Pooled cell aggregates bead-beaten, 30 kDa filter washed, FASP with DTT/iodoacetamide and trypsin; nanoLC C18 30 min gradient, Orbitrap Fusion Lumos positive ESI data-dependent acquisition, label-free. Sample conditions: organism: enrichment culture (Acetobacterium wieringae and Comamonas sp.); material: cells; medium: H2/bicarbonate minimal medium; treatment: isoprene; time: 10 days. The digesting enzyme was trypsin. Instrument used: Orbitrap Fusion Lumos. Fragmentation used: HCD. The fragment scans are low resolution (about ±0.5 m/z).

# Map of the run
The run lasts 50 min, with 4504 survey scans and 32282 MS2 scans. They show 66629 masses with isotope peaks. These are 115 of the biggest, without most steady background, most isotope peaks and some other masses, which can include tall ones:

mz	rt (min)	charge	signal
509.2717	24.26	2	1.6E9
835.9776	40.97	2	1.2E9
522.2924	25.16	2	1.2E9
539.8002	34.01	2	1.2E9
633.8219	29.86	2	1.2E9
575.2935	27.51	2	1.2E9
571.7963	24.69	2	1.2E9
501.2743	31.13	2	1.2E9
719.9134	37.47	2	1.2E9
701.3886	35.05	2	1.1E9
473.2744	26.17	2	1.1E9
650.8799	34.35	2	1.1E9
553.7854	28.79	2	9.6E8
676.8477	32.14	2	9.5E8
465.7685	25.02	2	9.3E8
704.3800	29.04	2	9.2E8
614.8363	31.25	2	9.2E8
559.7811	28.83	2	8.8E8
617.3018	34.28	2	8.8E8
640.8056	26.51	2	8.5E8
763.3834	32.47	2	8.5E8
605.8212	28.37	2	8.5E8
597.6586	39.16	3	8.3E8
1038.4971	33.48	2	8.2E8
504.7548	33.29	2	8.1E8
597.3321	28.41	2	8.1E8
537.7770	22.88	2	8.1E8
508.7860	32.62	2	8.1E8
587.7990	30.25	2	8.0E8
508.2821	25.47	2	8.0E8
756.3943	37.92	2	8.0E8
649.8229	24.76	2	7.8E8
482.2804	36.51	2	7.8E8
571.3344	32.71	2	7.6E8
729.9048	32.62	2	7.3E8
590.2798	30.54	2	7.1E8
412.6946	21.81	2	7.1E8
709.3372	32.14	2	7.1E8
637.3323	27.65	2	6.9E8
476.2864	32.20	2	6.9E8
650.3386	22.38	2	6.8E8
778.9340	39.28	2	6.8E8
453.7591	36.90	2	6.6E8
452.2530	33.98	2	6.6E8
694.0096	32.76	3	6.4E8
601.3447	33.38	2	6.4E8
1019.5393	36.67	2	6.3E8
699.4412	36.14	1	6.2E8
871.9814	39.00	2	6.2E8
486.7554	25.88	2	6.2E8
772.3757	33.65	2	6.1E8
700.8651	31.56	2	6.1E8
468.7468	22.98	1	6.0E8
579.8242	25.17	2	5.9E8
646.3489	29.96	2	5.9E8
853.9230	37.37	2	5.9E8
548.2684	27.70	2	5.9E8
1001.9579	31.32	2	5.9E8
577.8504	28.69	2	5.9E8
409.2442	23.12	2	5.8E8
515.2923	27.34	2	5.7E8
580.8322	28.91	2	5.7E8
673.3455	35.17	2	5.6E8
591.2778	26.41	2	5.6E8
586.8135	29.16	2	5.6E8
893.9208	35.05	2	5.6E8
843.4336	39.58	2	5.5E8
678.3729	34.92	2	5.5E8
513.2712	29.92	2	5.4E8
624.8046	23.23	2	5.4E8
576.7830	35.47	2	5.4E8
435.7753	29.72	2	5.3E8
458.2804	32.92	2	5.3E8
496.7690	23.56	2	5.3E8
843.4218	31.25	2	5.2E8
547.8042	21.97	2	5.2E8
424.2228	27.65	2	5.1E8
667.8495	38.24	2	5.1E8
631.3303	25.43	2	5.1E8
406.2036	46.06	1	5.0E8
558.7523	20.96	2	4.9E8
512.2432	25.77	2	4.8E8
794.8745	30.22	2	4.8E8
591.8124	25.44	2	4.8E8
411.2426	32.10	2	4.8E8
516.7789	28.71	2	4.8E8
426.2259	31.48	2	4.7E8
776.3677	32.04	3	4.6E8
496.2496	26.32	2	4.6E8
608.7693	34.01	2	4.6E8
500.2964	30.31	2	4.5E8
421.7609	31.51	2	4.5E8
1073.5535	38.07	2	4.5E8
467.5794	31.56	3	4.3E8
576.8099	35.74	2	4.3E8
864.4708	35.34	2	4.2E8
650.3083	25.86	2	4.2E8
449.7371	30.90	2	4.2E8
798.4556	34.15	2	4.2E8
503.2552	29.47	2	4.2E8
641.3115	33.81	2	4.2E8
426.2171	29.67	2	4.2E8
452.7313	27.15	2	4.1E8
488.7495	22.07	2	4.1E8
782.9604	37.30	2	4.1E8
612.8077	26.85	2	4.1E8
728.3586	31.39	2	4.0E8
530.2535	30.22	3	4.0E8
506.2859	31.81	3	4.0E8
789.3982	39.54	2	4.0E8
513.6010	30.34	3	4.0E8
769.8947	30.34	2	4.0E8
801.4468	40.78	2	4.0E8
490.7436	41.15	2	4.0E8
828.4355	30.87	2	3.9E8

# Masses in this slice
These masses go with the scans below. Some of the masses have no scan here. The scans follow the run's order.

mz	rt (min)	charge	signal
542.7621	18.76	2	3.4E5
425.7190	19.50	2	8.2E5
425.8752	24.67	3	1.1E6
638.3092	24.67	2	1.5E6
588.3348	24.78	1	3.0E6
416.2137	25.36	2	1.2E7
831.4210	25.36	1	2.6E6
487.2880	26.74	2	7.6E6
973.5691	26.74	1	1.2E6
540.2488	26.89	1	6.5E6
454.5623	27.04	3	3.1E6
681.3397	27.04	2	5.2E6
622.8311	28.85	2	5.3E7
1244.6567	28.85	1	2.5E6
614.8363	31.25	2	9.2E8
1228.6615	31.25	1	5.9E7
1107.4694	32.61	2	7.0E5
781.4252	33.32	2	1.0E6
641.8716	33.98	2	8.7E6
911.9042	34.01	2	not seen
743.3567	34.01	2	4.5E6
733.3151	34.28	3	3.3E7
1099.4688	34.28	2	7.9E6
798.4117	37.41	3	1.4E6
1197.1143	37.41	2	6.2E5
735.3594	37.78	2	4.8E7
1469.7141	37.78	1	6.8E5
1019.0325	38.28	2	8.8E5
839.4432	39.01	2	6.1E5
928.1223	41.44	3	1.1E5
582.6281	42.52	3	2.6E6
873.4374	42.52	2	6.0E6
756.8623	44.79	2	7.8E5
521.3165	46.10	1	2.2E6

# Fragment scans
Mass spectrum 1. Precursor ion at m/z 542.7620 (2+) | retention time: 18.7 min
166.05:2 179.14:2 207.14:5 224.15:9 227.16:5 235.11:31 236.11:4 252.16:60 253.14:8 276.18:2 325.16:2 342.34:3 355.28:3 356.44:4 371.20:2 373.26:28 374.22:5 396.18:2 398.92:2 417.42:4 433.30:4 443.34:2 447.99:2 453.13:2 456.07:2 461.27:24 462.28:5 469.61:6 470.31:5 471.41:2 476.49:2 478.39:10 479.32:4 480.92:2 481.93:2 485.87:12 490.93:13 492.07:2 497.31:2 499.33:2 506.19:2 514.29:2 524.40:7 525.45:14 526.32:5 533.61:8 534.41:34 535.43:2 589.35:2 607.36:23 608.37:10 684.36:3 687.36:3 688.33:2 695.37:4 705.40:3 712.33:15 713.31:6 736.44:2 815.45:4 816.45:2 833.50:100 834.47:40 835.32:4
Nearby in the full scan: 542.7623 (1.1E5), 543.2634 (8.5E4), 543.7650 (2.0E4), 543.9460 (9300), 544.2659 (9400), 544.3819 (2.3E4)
Hits:
  NHPEPHPEK | 0.99
Labelled peaks:
mz,ion
833.50,y7
252.16,b2
834.47,y7 13C
235.11,b2-17
373.26,y3
461.27,b4-17
607.36,y5
712.33,b6
485.87,y8^2+
478.39,b4
608.37,y5 13C
224.15,a2
713.31,b6 13C
374.22,y3 13C
462.28,b4-17 13C
695.37,b6-17
815.45,y7-18
417.42,y7^2+
479.32,b4 13C
355.28,y3-18
684.36,a6
736.44,y6
276.18,y2

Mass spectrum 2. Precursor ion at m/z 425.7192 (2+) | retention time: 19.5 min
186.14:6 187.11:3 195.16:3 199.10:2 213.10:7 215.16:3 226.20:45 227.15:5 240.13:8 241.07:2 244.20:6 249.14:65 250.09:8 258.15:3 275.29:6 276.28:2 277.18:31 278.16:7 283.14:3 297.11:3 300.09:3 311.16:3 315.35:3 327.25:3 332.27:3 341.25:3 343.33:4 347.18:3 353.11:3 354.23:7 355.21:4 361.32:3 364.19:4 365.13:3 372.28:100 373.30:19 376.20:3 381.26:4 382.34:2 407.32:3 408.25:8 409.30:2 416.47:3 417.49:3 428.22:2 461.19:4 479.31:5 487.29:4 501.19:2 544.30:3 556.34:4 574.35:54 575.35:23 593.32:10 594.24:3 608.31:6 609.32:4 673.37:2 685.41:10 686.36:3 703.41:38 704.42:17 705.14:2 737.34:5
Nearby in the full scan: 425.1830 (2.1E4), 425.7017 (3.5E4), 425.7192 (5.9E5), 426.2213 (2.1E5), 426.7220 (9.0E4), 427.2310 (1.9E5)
Hits:
  FESDPKK | 0.99
Labelled peaks:
mz,ion
372.28,y3
249.14,a2
574.35,y5
703.41,y6
277.18,b2
575.35,y5 13C
373.30,y3 13C
704.42,b6
685.41,y6-18
275.29,y2
479.31,b4
461.19,b4-18
487.29,y4
364.19,b3
556.34,y5-18

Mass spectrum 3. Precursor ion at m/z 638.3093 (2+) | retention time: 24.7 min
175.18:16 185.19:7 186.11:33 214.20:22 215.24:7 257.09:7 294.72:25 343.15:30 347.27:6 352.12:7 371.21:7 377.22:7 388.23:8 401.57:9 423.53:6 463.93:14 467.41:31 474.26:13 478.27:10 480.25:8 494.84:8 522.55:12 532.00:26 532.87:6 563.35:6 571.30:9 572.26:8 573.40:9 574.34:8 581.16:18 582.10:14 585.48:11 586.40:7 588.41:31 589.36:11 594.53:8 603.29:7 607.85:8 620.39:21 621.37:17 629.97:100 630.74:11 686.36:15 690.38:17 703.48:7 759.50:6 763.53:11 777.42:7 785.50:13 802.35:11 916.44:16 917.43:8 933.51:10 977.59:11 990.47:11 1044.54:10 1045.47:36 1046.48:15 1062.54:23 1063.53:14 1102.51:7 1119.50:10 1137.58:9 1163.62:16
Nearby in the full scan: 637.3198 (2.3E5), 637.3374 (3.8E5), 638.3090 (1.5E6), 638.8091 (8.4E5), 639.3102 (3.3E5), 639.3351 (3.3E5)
Hits:
  NVEMVDAEGRR | 0.99
Labelled peaks:
mz,ion
186.11,a2
467.41,y8^2+
588.41,y5
343.15,b3
532.00,y9^2+
294.72,y5^2+
1062.54,y9
214.20,b2
916.44,y8-17
175.18,y1
686.36,y6-17
1063.53,y9 13C
474.26,b4
802.35,y7
589.36,y5 13C
933.51,y8
1044.54,y9-18
573.40,b5
571.30,y5-17
917.43,y8-17 13C
388.23,y3
371.21,y3-17
703.48,y6
352.12,y6^2+
759.50,b7

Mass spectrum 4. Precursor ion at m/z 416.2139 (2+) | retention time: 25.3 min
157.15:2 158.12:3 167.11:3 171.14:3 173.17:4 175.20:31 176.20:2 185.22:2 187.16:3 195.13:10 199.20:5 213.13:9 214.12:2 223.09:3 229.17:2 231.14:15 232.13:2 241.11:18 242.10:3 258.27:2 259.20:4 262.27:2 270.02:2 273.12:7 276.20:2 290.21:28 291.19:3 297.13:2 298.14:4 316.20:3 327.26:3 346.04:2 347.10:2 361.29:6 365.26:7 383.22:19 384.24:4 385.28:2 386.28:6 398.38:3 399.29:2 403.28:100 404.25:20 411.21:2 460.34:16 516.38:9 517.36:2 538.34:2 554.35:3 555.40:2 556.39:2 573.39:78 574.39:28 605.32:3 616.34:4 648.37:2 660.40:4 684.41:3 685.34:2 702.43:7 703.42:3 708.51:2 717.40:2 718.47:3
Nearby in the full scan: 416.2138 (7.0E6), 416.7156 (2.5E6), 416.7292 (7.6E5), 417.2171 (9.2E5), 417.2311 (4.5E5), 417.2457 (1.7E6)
Hits:
  EEGIIDR | 0.98
Labelled peaks:
mz,ion
403.28,y3
573.39,y5
175.20,y1
290.21,y2
574.39,y5 13C
404.25,y3 13C
241.11,b2-18
231.14,a2
516.38,y4
702.43,y6
273.12,y2-17
386.28,y3-17
298.14,b3-18
259.20,b2
158.12,y1-17
684.41,y6-18
703.42,y6 13C
316.20,b3
517.36,y4 13C
556.39,y5-17

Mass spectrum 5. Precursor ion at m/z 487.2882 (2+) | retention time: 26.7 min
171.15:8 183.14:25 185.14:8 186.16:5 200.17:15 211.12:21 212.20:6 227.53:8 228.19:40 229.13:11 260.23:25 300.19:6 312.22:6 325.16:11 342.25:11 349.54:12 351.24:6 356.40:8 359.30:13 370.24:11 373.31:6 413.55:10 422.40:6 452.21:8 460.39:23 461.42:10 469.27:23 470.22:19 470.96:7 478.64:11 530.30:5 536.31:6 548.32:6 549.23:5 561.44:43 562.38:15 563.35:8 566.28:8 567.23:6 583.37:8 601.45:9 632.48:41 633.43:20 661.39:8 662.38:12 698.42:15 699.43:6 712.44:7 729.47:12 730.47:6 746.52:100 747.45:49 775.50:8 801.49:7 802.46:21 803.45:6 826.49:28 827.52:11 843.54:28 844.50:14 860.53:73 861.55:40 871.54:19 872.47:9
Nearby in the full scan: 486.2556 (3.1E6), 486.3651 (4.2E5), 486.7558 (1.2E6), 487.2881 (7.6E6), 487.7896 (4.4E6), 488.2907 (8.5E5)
Hits:
  LNNATTVLK | 0.99
Labelled peaks:
mz,ion
746.52,y7
860.53,y8
747.45,y7 13C
561.44,y5
632.48,y6
228.19,b2
861.55,y8 13C
843.54,y8-17
260.23,y2
460.39,y4
211.12,b2-17
633.43,y6 13C
200.17,a2
562.38,y5 13C
844.50,y8-17 13C
359.30,y3
729.47,y7-17
325.16,b3-17
342.25,b3
730.47,y7-17 13C

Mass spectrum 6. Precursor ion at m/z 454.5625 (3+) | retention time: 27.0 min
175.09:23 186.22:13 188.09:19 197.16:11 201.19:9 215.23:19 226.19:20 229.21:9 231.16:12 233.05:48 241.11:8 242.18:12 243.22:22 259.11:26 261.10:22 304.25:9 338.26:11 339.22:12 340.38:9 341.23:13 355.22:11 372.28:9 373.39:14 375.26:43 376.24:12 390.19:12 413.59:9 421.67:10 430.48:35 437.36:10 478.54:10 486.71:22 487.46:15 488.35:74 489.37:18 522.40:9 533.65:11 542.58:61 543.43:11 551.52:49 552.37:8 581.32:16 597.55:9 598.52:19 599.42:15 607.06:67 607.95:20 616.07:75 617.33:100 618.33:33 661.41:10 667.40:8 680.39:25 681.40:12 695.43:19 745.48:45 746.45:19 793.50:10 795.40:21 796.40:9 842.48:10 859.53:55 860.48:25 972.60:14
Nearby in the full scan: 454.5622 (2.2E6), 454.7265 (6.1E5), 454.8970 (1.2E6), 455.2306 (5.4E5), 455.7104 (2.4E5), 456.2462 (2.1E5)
Hits:
  MEEINKELAER | 0.99
Labelled peaks:
mz,ion
617.33,b5 or y5
616.07,y10^2+
488.35,y4
607.06,y10-18^2+
859.53,y7
551.52,y9^2+
233.05,a2
745.48,y6
375.26,y3
430.48,y7^2+
860.48,y7 13C
175.09,y1
261.10,b2
746.45,y6 13C
489.37,y4 13C
373.39,y6^2+ or b6^2+
972.60,y8
390.19,b3
376.24,y3 13C
304.25,y2

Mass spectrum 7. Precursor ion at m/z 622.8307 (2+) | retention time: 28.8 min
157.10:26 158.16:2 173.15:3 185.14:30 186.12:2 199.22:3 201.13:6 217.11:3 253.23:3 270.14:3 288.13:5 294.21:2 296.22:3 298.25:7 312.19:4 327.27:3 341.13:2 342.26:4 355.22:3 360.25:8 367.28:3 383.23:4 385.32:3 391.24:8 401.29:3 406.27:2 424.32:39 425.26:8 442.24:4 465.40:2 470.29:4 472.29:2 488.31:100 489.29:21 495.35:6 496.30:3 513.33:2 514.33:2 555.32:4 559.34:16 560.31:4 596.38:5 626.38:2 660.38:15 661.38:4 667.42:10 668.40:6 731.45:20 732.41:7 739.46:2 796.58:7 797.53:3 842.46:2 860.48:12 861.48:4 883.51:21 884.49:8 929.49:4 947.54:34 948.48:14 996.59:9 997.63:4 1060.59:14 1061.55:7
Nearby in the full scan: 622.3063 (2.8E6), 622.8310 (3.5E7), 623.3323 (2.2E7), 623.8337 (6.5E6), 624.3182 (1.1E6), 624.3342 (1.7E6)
Hits:
  ALLSEATAPPM(+15.99)K | 0.99
Labelled peaks:
mz,ion
488.31,y4
947.54,y9
185.14,b2
157.10,a2
489.29,y4 13C
731.45,y7
559.34,y5
660.38,y6
1060.59,y10
948.48,y9 13C
860.48,y8
391.24,y3
298.25,b3
1061.55,y10 13C
732.41,y7 13C
661.38,y6 13C
470.29,y4-18
861.48,y8 13C
929.49,y9-18
560.31,y5 13C
385.32,b4
367.28,b4-18
294.21,y2
842.46,y8-18
514.33,b5
739.46,b8-18

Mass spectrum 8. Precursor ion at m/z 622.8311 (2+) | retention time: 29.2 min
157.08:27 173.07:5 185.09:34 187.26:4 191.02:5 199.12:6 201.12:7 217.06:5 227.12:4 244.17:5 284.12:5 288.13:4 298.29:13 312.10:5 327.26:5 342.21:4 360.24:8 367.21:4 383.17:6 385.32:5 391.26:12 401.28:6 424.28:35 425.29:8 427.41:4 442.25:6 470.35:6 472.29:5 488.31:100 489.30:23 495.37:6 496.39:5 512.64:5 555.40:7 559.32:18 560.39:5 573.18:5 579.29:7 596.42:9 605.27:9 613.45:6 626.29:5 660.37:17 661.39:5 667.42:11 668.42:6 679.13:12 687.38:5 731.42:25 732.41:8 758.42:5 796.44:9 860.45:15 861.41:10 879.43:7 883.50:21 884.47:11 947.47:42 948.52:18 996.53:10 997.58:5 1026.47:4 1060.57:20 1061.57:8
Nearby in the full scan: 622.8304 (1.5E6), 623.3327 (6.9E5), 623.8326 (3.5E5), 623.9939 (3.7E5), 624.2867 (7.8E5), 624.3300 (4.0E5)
The same precursor as scan 7 and at about the same time. Shared peaks include that scan's y3, y4, y5, y6, y7, y8, y9 and y10.
Hits:
  ALLSEATAPPM(+15.99)K | 0.99
Labelled peaks:
mz,ion
488.31,y4
947.47,y9
185.09,b2
157.08,a2
731.42,y7
489.30,y4 13C
1060.57,y10
948.52,y9 13C
559.32,y5
660.37,y6
860.45,y8
298.29,b3
391.26,y3
861.41,y8 13C
732.41,y7 13C
1061.57,y10 13C
470.35,y4-18
385.32,b4
661.39,y6 13C
560.39,y5 13C
367.21,b4-18

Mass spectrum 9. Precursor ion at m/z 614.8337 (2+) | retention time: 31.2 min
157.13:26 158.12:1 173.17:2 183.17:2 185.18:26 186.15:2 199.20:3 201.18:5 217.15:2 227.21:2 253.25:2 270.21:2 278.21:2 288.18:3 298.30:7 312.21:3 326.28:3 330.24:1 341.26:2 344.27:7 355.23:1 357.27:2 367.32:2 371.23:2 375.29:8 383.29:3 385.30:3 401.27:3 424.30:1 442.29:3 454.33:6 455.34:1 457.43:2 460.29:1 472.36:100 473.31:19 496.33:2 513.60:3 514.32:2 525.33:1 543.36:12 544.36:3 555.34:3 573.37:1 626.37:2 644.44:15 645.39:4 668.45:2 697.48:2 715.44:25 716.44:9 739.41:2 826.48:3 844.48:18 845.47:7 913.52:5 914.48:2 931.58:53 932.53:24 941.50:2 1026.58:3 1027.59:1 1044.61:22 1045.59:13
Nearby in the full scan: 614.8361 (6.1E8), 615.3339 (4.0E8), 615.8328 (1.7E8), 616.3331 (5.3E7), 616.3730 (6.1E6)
Relative to scan 7, this peptide measures about 15.99 Da lighter. Recurring here: scan 7's b2, b3, b4 and b5. Shifted by that mass: scan 7's y2 to 278.21, y3 to 375.29, y4 to 472.36, y5 to 543.36, y6 to 644.44.
Hits:
  ALLSEATAPPMK | 0.99
Labelled peaks:
mz,ion
472.36,y4
931.58,y9
185.18,b2
157.13,a2
715.44,y7
932.53,y9 13C
1044.61,y10
473.31,y4 13C
844.48,y8
644.44,y6
1045.59,y10 13C
543.36,y5
716.44,y7 13C
375.29,y3
845.47,y8 13C
298.30,b3
454.33,y4-18
913.52,y9-18
645.39,y6 13C
385.30,b4
826.48,y8-18
1026.58,y10-18
544.36,y5 13C
626.37,y6-18
270.21,a3
367.32,b4-18
514.32,b5
739.41,b8-18
668.45,b7-18
278.21,y2

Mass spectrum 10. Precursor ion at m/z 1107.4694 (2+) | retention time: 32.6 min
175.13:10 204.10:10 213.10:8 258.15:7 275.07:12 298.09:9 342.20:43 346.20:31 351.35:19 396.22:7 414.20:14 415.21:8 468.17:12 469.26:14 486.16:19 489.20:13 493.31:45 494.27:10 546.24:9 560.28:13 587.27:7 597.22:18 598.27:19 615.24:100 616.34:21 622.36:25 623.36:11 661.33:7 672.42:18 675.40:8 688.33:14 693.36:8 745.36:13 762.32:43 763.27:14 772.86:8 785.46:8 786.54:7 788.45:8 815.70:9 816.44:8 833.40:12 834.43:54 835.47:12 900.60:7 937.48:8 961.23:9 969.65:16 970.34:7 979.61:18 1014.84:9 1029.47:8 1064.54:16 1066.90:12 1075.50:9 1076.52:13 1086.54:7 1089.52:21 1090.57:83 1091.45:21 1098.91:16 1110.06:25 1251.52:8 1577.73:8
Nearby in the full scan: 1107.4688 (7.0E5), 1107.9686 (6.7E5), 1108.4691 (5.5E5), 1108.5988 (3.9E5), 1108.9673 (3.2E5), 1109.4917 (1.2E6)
Hits:
  FEHC(+57.02)SGYM(+15.99)TADNLGTYFGK | 0.99
Labelled peaks:
mz,ion
615.24,y5
616.34,y5 13C
351.35,y3
598.27,y5-17
672.42,y6
597.22,y5-18
969.65,y17^2+
414.20,b3
204.10,y2
546.24,a4
785.46,y7
661.33,b5
396.22,b3-18

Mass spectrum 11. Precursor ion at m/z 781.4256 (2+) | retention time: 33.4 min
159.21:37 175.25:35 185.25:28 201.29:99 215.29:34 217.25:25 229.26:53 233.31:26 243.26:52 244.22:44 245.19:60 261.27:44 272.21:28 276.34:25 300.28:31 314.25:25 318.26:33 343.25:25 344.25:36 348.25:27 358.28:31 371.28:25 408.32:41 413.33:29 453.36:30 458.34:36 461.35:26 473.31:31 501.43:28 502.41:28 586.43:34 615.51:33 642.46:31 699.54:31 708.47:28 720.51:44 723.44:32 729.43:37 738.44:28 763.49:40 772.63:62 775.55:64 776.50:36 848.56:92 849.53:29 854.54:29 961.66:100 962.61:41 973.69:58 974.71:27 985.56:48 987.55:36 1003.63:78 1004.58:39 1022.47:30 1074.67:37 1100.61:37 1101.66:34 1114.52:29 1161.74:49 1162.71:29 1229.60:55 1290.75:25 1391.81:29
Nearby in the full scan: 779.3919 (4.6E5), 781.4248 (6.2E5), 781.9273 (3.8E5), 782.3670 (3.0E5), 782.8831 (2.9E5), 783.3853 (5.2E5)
Hits:
  AVTESLIQTETLTR | 0.99
Labelled peaks:
mz,ion
961.66,y8
848.56,y7
772.63,parent-18^2+
1161.74,y10
720.51,y6
962.61,y8 13C
1074.67,y9
175.25,y1
1391.81,y12
1162.71,y10 13C
849.53,y7 13C
272.21,b3
276.34,y2
1290.75,y11
371.28,y3-18

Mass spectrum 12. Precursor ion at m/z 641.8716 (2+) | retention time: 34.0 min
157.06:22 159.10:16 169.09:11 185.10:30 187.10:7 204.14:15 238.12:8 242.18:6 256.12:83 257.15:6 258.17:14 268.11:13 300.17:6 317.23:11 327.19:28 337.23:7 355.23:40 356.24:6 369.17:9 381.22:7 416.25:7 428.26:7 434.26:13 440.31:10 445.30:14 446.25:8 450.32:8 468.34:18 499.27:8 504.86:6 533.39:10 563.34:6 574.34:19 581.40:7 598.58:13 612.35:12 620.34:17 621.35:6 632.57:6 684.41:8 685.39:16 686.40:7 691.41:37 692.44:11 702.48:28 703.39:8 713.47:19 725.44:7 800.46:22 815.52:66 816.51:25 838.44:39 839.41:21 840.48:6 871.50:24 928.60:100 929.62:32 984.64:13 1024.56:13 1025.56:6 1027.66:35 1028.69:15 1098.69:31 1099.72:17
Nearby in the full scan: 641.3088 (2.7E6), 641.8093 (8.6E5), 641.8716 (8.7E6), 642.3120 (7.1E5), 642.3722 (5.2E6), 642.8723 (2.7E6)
Hits:
  SPAVLLQEQLGK | 0.99
Labelled peaks:
mz,ion
928.60,y8
256.12,b3
815.52,y7
355.23,b4
838.44,b8
691.41,b7-18
1027.66,y9
929.62,y8 13C
1098.69,y10
185.10,b2
702.48,y6
327.19,a4
816.51,y7 13C
157.06,a2
839.41,b8 13C
574.34,y5
468.34,b5
1099.72,y10 13C
685.39,y6-17
204.14,y2
1028.69,y9 13C
445.30,y4
598.58,y11^2+
317.23,y3
440.31,a5
450.32,b5-18
238.12,b3-18
684.41,y6-18
703.39,y6 13C
581.40,b6
428.26,y4-17
337.23,b4-18
187.10,y2-17
686.40,y6-17 13C
300.17,y3-17
563.34,b6-18
356.24,b4 13C

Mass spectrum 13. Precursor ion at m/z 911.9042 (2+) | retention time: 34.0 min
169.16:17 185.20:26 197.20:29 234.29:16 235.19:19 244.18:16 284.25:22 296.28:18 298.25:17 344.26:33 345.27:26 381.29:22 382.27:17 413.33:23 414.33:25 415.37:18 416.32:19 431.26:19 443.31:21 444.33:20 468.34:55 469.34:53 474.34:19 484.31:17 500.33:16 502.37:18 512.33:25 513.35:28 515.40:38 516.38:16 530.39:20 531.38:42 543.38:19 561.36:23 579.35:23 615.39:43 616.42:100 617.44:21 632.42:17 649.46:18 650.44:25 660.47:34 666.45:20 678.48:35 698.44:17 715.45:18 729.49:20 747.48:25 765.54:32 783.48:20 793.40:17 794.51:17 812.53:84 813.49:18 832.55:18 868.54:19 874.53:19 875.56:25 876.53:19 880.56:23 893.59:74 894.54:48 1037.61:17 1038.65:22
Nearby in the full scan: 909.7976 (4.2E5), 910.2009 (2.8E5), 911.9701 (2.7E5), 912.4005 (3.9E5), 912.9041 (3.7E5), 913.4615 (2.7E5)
Hits: no peptide assigned

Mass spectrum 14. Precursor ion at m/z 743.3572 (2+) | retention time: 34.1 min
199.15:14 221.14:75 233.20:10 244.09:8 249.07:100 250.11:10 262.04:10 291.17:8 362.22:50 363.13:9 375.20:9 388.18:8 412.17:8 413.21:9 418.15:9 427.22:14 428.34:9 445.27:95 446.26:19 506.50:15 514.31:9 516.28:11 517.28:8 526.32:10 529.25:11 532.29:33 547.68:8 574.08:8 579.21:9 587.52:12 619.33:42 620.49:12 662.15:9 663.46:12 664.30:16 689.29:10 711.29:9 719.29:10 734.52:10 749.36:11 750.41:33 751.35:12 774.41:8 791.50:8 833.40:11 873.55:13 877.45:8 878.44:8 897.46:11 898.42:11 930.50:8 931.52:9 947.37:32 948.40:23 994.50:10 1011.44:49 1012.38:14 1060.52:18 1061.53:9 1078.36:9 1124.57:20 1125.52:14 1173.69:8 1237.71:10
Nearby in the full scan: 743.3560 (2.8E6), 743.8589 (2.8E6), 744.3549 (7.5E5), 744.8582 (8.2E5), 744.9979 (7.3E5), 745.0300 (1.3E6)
Hits:
  TFLLNM(+15.99)MSSPGSGK | 0.98
Labelled peaks:
mz,ion
249.07,b2
445.27,y5
221.14,a2
362.22,b3
1011.44,y10
619.33,y7
532.29,y6
750.41,y8
1124.57,y11
446.26,y5 13C
506.50,y10^2+
427.22,y5-18
1012.38,y10 13C
1125.52,y11 13C
751.35,y8 13C
620.49,y7 13C
897.46,y9
719.29,b6-17
1237.71,y12
734.52,parent-18^2+
363.13,b3 13C
514.31,y6-18
291.17,y3

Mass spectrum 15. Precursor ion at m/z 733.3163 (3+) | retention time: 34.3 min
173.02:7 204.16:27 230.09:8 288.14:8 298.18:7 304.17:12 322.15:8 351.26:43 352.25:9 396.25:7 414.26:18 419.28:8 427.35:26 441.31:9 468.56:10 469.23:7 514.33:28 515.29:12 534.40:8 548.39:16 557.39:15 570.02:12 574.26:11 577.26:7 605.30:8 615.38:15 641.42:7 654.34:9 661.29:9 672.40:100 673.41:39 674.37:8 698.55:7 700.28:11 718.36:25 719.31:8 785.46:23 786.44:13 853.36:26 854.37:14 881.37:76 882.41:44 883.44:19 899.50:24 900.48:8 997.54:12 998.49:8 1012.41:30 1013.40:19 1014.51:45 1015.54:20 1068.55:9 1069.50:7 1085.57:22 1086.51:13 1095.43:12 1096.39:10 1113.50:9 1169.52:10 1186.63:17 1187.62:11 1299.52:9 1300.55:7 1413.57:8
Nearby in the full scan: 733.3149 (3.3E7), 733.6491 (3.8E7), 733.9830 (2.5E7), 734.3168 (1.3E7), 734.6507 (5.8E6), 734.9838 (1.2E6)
Relative to scan 10, the neutral mass is about 16.00 Da lighter. The peaks in common include that scan's b3, b5, y2, y3, y5, y6 and y7.
Hits:
  FEHC(+57.02)SGYMTADNLGTYFGK | 0.99
Labelled peaks:
mz,ion
672.40,y6
881.37,b7
1014.51,y9
882.41,b7 13C
351.26,y3
673.41,y6 13C
1012.41,b8
514.33,y4
204.16,y2
853.36,a7
718.36,b6
899.50,y8
785.46,y7
1085.57,y10
1015.54,y9 13C
1013.40,b8 13C
414.26,b3
1186.63,y11
548.39,b9-18^2+
615.38,y5
557.39,b9^2+
786.44,y7 13C
1086.51,y10 13C
997.54,y9-17
1095.43,b9-18
515.29,y4 13C
1187.62,y11 13C
700.28,b6-18
574.26,b4
1096.39,b9-18 13C
661.29,b5
352.25,y3 13C
1068.55,y10-17
1299.52,b11
1113.50,b9
654.34,y6-18
441.31,b7^2+
900.48,y8 13C
534.40,y10-18^2+
998.49,y9-17 13C
1413.57,b12
719.31,b6 13C
1069.50,y10-17 13C
698.55,b12-18^2+
396.25,b3-18
1300.55,b11 13C

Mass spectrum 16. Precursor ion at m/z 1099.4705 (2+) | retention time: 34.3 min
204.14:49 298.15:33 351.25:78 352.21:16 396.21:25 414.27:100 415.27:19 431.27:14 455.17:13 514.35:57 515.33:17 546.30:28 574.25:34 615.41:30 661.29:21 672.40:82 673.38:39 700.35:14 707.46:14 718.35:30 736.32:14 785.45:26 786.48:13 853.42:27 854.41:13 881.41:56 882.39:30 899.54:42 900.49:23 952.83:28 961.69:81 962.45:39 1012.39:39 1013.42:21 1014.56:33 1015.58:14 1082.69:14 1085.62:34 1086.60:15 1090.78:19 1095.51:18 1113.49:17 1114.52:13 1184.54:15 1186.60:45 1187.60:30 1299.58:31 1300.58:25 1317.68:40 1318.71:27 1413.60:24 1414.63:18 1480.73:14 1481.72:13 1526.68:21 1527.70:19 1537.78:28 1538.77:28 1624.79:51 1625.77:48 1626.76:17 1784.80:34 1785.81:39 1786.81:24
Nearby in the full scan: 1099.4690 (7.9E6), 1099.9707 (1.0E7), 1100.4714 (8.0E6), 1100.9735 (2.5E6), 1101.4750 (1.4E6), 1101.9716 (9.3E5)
Same neutral mass as scan 15, in a different charge state and at about the same time. Shared peaks include scan 15's y4, y5, y6, y7, y8, y9, y10 and y11.
Hits:
  FEHC(+57.02)SGYMTADNLGTYFGK | 0.99
Labelled peaks:
mz,ion
414.27,b3
672.40,y6
961.69,y17^2+
351.25,y3
514.35,y4
881.41,b7
1624.79,y15
204.14,y2
1625.77,y15 13C
1186.60,y11
899.54,y8
1317.68,y12
1785.81,y16 13C
673.38,y6 13C
1012.39,b8
574.25,b4
1784.80,y16
1085.62,y10
1014.56,y9
1299.58,b11
1187.60,y11 13C
718.35,b6
615.41,y5
882.39,b7 13C
546.30,a4
1538.77,y14 13C
1537.78,y14
1318.71,y12 13C
853.42,a7
785.45,y7
396.21,b3-18
1300.58,b11 13C
1413.60,b12
900.49,y8 13C
661.29,b5
1526.68,b13
1013.42,b8 13C
1527.70,b13 13C
1090.78,parent-18^2+
415.27,b3 13C
1414.63,b12 13C
1095.51,b9-18
1113.49,b9
515.33,y4 13C
352.21,y3 13C
1184.54,b10
1086.60,y10 13C
1480.73,y13
707.46,b12^2+
700.35,b6-18
1015.58,y9 13C
1114.52,b9 13C
786.48,y7 13C
1481.72,y13 13C

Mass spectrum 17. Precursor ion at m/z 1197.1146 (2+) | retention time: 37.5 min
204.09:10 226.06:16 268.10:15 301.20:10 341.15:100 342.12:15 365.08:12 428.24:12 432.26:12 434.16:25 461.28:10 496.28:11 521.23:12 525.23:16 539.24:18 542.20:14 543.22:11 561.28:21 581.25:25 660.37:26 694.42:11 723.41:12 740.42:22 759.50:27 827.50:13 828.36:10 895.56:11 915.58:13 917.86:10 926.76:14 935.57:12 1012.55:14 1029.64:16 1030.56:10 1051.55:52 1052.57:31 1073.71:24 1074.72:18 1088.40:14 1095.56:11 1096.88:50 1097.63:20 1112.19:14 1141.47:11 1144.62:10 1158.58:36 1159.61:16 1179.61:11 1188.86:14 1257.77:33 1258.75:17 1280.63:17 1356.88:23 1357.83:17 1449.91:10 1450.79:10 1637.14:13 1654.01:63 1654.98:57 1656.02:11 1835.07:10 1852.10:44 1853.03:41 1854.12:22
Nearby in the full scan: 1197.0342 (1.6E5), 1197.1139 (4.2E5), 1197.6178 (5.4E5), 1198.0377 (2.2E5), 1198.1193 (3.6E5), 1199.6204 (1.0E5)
Hits:
  NSPQDPTPSLVVENGVVVELDGK | 0.99
Labelled peaks:
mz,ion
1654.01,y16
1654.98,y16 13C
1096.88,y21^2+
1852.10,y18
1853.03,y18 13C
1158.58,y11
1257.77,y12
759.50,y7
660.37,y6
1356.88,y13
740.42,b7
561.28,y5
1258.75,y12 13C
1357.83,y13 13C
1159.61,y11 13C
525.23,b5-17
1029.64,y10
1012.55,y10-17
542.20,b5
926.76,y18^2+
915.58,y9
827.50,y16^2+
723.41,b7-17
432.26,y4
1030.56,y10 13C
1835.07,y18-17
204.09,y2
301.20,y3-18

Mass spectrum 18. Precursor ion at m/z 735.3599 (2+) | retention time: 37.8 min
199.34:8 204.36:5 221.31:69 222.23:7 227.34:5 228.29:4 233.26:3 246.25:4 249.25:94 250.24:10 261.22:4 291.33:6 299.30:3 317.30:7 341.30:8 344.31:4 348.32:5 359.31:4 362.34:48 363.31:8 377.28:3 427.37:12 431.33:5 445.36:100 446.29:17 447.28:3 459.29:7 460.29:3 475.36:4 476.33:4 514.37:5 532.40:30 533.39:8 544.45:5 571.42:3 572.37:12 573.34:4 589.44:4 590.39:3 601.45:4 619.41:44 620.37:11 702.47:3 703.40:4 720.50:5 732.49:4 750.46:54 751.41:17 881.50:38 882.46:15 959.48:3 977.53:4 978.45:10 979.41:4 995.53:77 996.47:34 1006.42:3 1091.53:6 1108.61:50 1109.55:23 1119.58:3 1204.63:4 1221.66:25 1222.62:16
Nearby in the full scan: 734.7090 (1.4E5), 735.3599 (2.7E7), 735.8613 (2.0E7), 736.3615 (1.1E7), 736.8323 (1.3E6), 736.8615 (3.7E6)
Compared with scan 14, the neutral mass is about 15.99 Da lighter. The peaks in common include scan 14's b2, b3, y3, y5, y6, y7 and y8. Moved by the same mass: that scan's y9 to 881.50, y10 to 995.53, y11 to 1108.61, y12 to 1221.66.
Hits:
  TFLLNMMSSPGSGK | 0.99
Labelled peaks:
mz,ion
445.36,y5
249.25,b2
995.53,y10
221.31,a2
750.46,y8
1108.61,y11
362.34,b3
619.41,y7
881.50,y9
996.47,y10 13C
532.40,y6
1221.66,y12
1109.55,y11 13C
446.29,y5 13C
751.41,y8 13C
1222.62,y12 13C
882.46,y9 13C
427.37,y5-18
572.37,b5-17
620.37,y7 13C
978.45,y10-17
363.31,b3 13C
533.39,y6 13C
291.33,y3
1091.53,y11-17
348.32,y4
514.37,y6-18
720.50,b6
204.36,y2
703.40,b6-17
475.36,b4
344.31,b3-18
979.41,y10-17 13C
977.53,y10-18
573.34,b5-17 13C
1204.63,y12-17
601.45,y7-18
732.49,y8-18
589.44,b5
702.47,b6-18
571.42,b5-18

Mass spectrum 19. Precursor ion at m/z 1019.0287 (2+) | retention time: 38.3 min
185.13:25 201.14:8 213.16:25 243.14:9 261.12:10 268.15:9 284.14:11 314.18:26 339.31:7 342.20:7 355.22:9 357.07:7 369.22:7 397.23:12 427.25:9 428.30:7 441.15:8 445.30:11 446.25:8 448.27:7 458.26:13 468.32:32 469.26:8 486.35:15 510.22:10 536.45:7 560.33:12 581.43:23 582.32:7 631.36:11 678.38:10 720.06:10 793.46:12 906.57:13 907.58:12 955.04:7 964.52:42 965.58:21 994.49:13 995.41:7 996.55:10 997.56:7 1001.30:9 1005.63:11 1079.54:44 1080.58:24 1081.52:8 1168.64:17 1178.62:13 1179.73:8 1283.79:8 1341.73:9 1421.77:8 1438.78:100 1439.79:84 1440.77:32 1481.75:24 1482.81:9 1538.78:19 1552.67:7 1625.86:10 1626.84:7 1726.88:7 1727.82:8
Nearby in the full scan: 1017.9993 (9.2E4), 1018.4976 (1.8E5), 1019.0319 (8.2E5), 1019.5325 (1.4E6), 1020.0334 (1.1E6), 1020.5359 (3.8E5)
Hits:
  ALEATLPYVN(+0.98)GYLADQGLK | 0.98
Labelled peaks:
mz,ion
1438.78,y13
1439.79,y13 13C
1079.54,y10
964.52,y9
468.32,b5-18
314.18,b3
185.13,b2
1080.58,y10 13C
581.43,b6-18
965.58,y9 13C
486.35,b5
458.26,a5
1178.62,y11
560.33,y5
631.36,y6
445.30,y4
720.06,y13^2+
678.38,b7-18
427.25,y4-18
243.14,y2-17
1341.73,y12
1421.77,y13-17
1179.73,y11 13C

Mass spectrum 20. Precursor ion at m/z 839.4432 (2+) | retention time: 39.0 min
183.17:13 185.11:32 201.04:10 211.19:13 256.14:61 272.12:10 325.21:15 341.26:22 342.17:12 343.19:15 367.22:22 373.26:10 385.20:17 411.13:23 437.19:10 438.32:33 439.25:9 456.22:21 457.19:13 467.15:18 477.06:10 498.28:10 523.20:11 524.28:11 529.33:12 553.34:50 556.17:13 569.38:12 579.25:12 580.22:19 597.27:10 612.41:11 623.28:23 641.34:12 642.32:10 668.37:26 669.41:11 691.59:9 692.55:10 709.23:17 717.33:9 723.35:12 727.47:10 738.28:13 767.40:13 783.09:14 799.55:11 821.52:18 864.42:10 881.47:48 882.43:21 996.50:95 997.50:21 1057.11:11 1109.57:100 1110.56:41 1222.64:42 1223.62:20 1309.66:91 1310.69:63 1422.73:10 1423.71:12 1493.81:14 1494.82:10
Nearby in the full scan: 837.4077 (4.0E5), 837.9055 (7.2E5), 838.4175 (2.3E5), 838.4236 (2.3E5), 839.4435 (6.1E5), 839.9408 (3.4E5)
Hits:
  LAALSLLDNVDYQSR | 0.99
Labelled peaks:
mz,ion
1109.57,y9
996.50,y8
1309.66,y11
1310.69,y11 13C
256.14,b3
553.34,y4
881.47,y7
1222.64,y10
1110.56,y9 13C
438.32,b5-18
185.11,b2
668.37,y5
341.26,a4
456.22,b5
997.50,y8 13C
882.43,y7 13C
1223.62,y10 13C
783.09,y14^2+
1493.81,y13
767.40,y6
569.38,b6
669.41,y5 13C
1494.82,y13 13C
864.42,y7-17
373.26,y3-17
1422.73,y12
439.25,b5-18 13C

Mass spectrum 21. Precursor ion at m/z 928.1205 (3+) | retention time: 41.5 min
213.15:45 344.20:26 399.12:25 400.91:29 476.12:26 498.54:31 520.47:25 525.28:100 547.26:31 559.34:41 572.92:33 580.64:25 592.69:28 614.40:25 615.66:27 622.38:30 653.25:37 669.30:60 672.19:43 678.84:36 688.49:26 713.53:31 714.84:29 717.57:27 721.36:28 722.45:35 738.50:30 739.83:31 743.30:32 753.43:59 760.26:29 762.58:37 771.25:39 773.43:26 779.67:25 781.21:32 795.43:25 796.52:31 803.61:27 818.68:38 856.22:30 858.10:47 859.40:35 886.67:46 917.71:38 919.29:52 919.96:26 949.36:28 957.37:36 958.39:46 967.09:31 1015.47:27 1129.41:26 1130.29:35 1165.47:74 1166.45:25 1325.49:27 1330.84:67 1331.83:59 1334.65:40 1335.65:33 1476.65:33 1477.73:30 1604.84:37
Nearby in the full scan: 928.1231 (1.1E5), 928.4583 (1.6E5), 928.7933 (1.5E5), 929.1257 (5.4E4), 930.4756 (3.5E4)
Hits:
  IVTPDPMDPVIQAAFNDGAIHEFER | 0.99
Labelled peaks:
mz,ion
753.43,y20^3+
958.39,y8
213.15,b2
1334.65,y11
1604.84,y14
957.37,y17^2+
859.40,y15^2+
1476.65,y13
1335.65,y11 13C
1477.73,y13 13C
714.84,y19-18^3+
1015.47,y18^2+
717.57,y5
1129.41,y20^2+

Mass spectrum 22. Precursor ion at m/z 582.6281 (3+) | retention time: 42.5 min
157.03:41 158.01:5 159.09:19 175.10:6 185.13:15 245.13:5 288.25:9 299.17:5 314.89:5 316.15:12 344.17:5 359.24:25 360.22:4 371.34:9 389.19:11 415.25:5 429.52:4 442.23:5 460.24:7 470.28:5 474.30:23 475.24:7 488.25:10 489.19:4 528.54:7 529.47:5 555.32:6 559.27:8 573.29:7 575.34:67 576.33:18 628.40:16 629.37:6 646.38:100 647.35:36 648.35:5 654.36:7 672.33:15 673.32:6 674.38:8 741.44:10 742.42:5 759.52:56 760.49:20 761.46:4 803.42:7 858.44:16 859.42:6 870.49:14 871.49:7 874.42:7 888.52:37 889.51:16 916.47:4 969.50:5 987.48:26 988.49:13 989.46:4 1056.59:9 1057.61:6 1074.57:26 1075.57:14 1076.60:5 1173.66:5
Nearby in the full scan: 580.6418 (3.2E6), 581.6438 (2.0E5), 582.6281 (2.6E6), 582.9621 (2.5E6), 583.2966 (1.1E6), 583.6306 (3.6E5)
Hits:
  AIGSDEVWEIATDALR | 0.99
Labelled peaks:
mz,ion
646.38,y6
575.34,y5
759.52,y7
157.03,a2 or y1-18
888.52,y8
647.35,y6 13C
1074.57,y9
987.48,b9
359.24,y3
474.30,y4
760.49,y7 13C
159.09,Imm-W
576.33,y5 13C
889.51,y8 13C
628.40,y6-18
858.44,b8
672.33,b7
185.13,b2
1075.57,y9 13C
870.49,y8-18
988.49,b9 13C
741.44,y7-18
1056.59,y9-18
288.25,y2
573.29,b6
654.36,b7-18
475.24,y4 13C
175.10,y1
673.32,b7 13C
555.32,b6-18
1057.61,y9-18 13C
859.42,b8 13C
969.50,b9-18
1173.66,y10
360.22,y3 13C

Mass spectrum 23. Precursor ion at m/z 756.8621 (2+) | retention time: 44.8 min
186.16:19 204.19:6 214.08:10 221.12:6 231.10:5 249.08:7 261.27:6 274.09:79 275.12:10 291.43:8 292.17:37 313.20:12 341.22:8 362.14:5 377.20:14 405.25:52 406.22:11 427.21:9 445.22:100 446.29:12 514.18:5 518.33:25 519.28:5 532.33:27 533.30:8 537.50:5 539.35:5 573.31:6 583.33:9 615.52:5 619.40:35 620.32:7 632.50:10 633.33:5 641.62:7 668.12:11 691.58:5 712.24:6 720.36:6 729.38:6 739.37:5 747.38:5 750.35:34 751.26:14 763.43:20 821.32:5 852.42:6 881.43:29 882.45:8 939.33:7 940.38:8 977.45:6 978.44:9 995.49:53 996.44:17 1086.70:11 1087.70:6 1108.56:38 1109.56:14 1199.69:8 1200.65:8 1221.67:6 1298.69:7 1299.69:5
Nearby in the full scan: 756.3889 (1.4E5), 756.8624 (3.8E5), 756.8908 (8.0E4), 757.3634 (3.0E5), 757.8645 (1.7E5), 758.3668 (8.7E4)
Compared with scan 18, this peptide measures about 43.00 Da heavier. Shared peaks include that scan's y5, y6, y7, y8, y9, y10, y11 and y12. Shifted by that mass: that scan's b2 to 292.17, b3 to 405.25, b4 to 518.33, b5 to 632.50, b6 to 763.43.
Hits:
  (+43.01)-TFLLNMMSSPGSGK | 0.90
Labelled peaks:
mz,ion
445.22,y5
274.09,b2-18
995.49,y10
405.25,b3
1108.56,y11
292.17,b2
619.40,y7
750.35,y8
881.43,y9
532.33,y6
518.33,b4
763.43,b6
186.16,y2-18
996.44,y10 13C
377.20,a3
751.26,y8 13C
1109.56,y11 13C
446.29,y5 13C
406.22,b3 13C
632.50,b5
978.44,y10-17
427.21,y5-18
882.45,y9 13C
533.30,y6 13C
620.32,y7 13C
1221.67,y12
204.19,y2
977.45,y10-18
519.28,b4 13C
633.33,b5 13C

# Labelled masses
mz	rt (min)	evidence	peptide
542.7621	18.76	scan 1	NHPEPHPEK
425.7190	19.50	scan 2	FESDPKK
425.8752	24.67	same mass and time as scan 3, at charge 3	NVEMVDAEGRR
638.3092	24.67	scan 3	NVEMVDAEGRR
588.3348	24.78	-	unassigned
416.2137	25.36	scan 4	EEGIIDR
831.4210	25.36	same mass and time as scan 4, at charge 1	EEGIIDR
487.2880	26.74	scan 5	LNNATTVLK
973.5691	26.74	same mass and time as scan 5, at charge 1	LNNATTVLK
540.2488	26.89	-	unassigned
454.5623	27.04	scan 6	MEEINKELAER
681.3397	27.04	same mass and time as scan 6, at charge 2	MEEINKELAER
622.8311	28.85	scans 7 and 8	ALLSEATAPPM(+15.99)K
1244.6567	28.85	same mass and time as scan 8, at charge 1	ALLSEATAPPM(+15.99)K
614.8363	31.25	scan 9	ALLSEATAPPMK
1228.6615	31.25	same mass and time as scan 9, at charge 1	ALLSEATAPPMK
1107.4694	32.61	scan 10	FEHC(+57.02)SGYM(+15.99)TADNLGTYFGK
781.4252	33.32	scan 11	AVTESLIQTETLTR
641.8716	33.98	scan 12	SPAVLLQEQLGK
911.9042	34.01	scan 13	unassigned
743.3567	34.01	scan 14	TFLLNM(+15.99)MSSPGSGK
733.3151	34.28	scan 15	FEHC(+57.02)SGYMTADNLGTYFGK
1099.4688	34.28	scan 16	FEHC(+57.02)SGYMTADNLGTYFGK
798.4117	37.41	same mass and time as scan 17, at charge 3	NSPQDPTPSLVVENGVVVELDGK
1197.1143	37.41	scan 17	NSPQDPTPSLVVENGVVVELDGK
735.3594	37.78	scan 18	TFLLNMMSSPGSGK
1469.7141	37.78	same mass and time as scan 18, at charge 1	TFLLNMMSSPGSGK
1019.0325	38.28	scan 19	ALEATLPYVN(+0.98)GYLADQGLK
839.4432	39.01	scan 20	LAALSLLDNVDYQSR
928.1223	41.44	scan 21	IVTPDPMDPVIQAAFNDGAIHEFER
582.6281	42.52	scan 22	AIGSDEVWEIATDALR
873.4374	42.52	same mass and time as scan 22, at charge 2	AIGSDEVWEIATDALR
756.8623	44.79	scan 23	(+43.01)-TFLLNMMSSPGSGK
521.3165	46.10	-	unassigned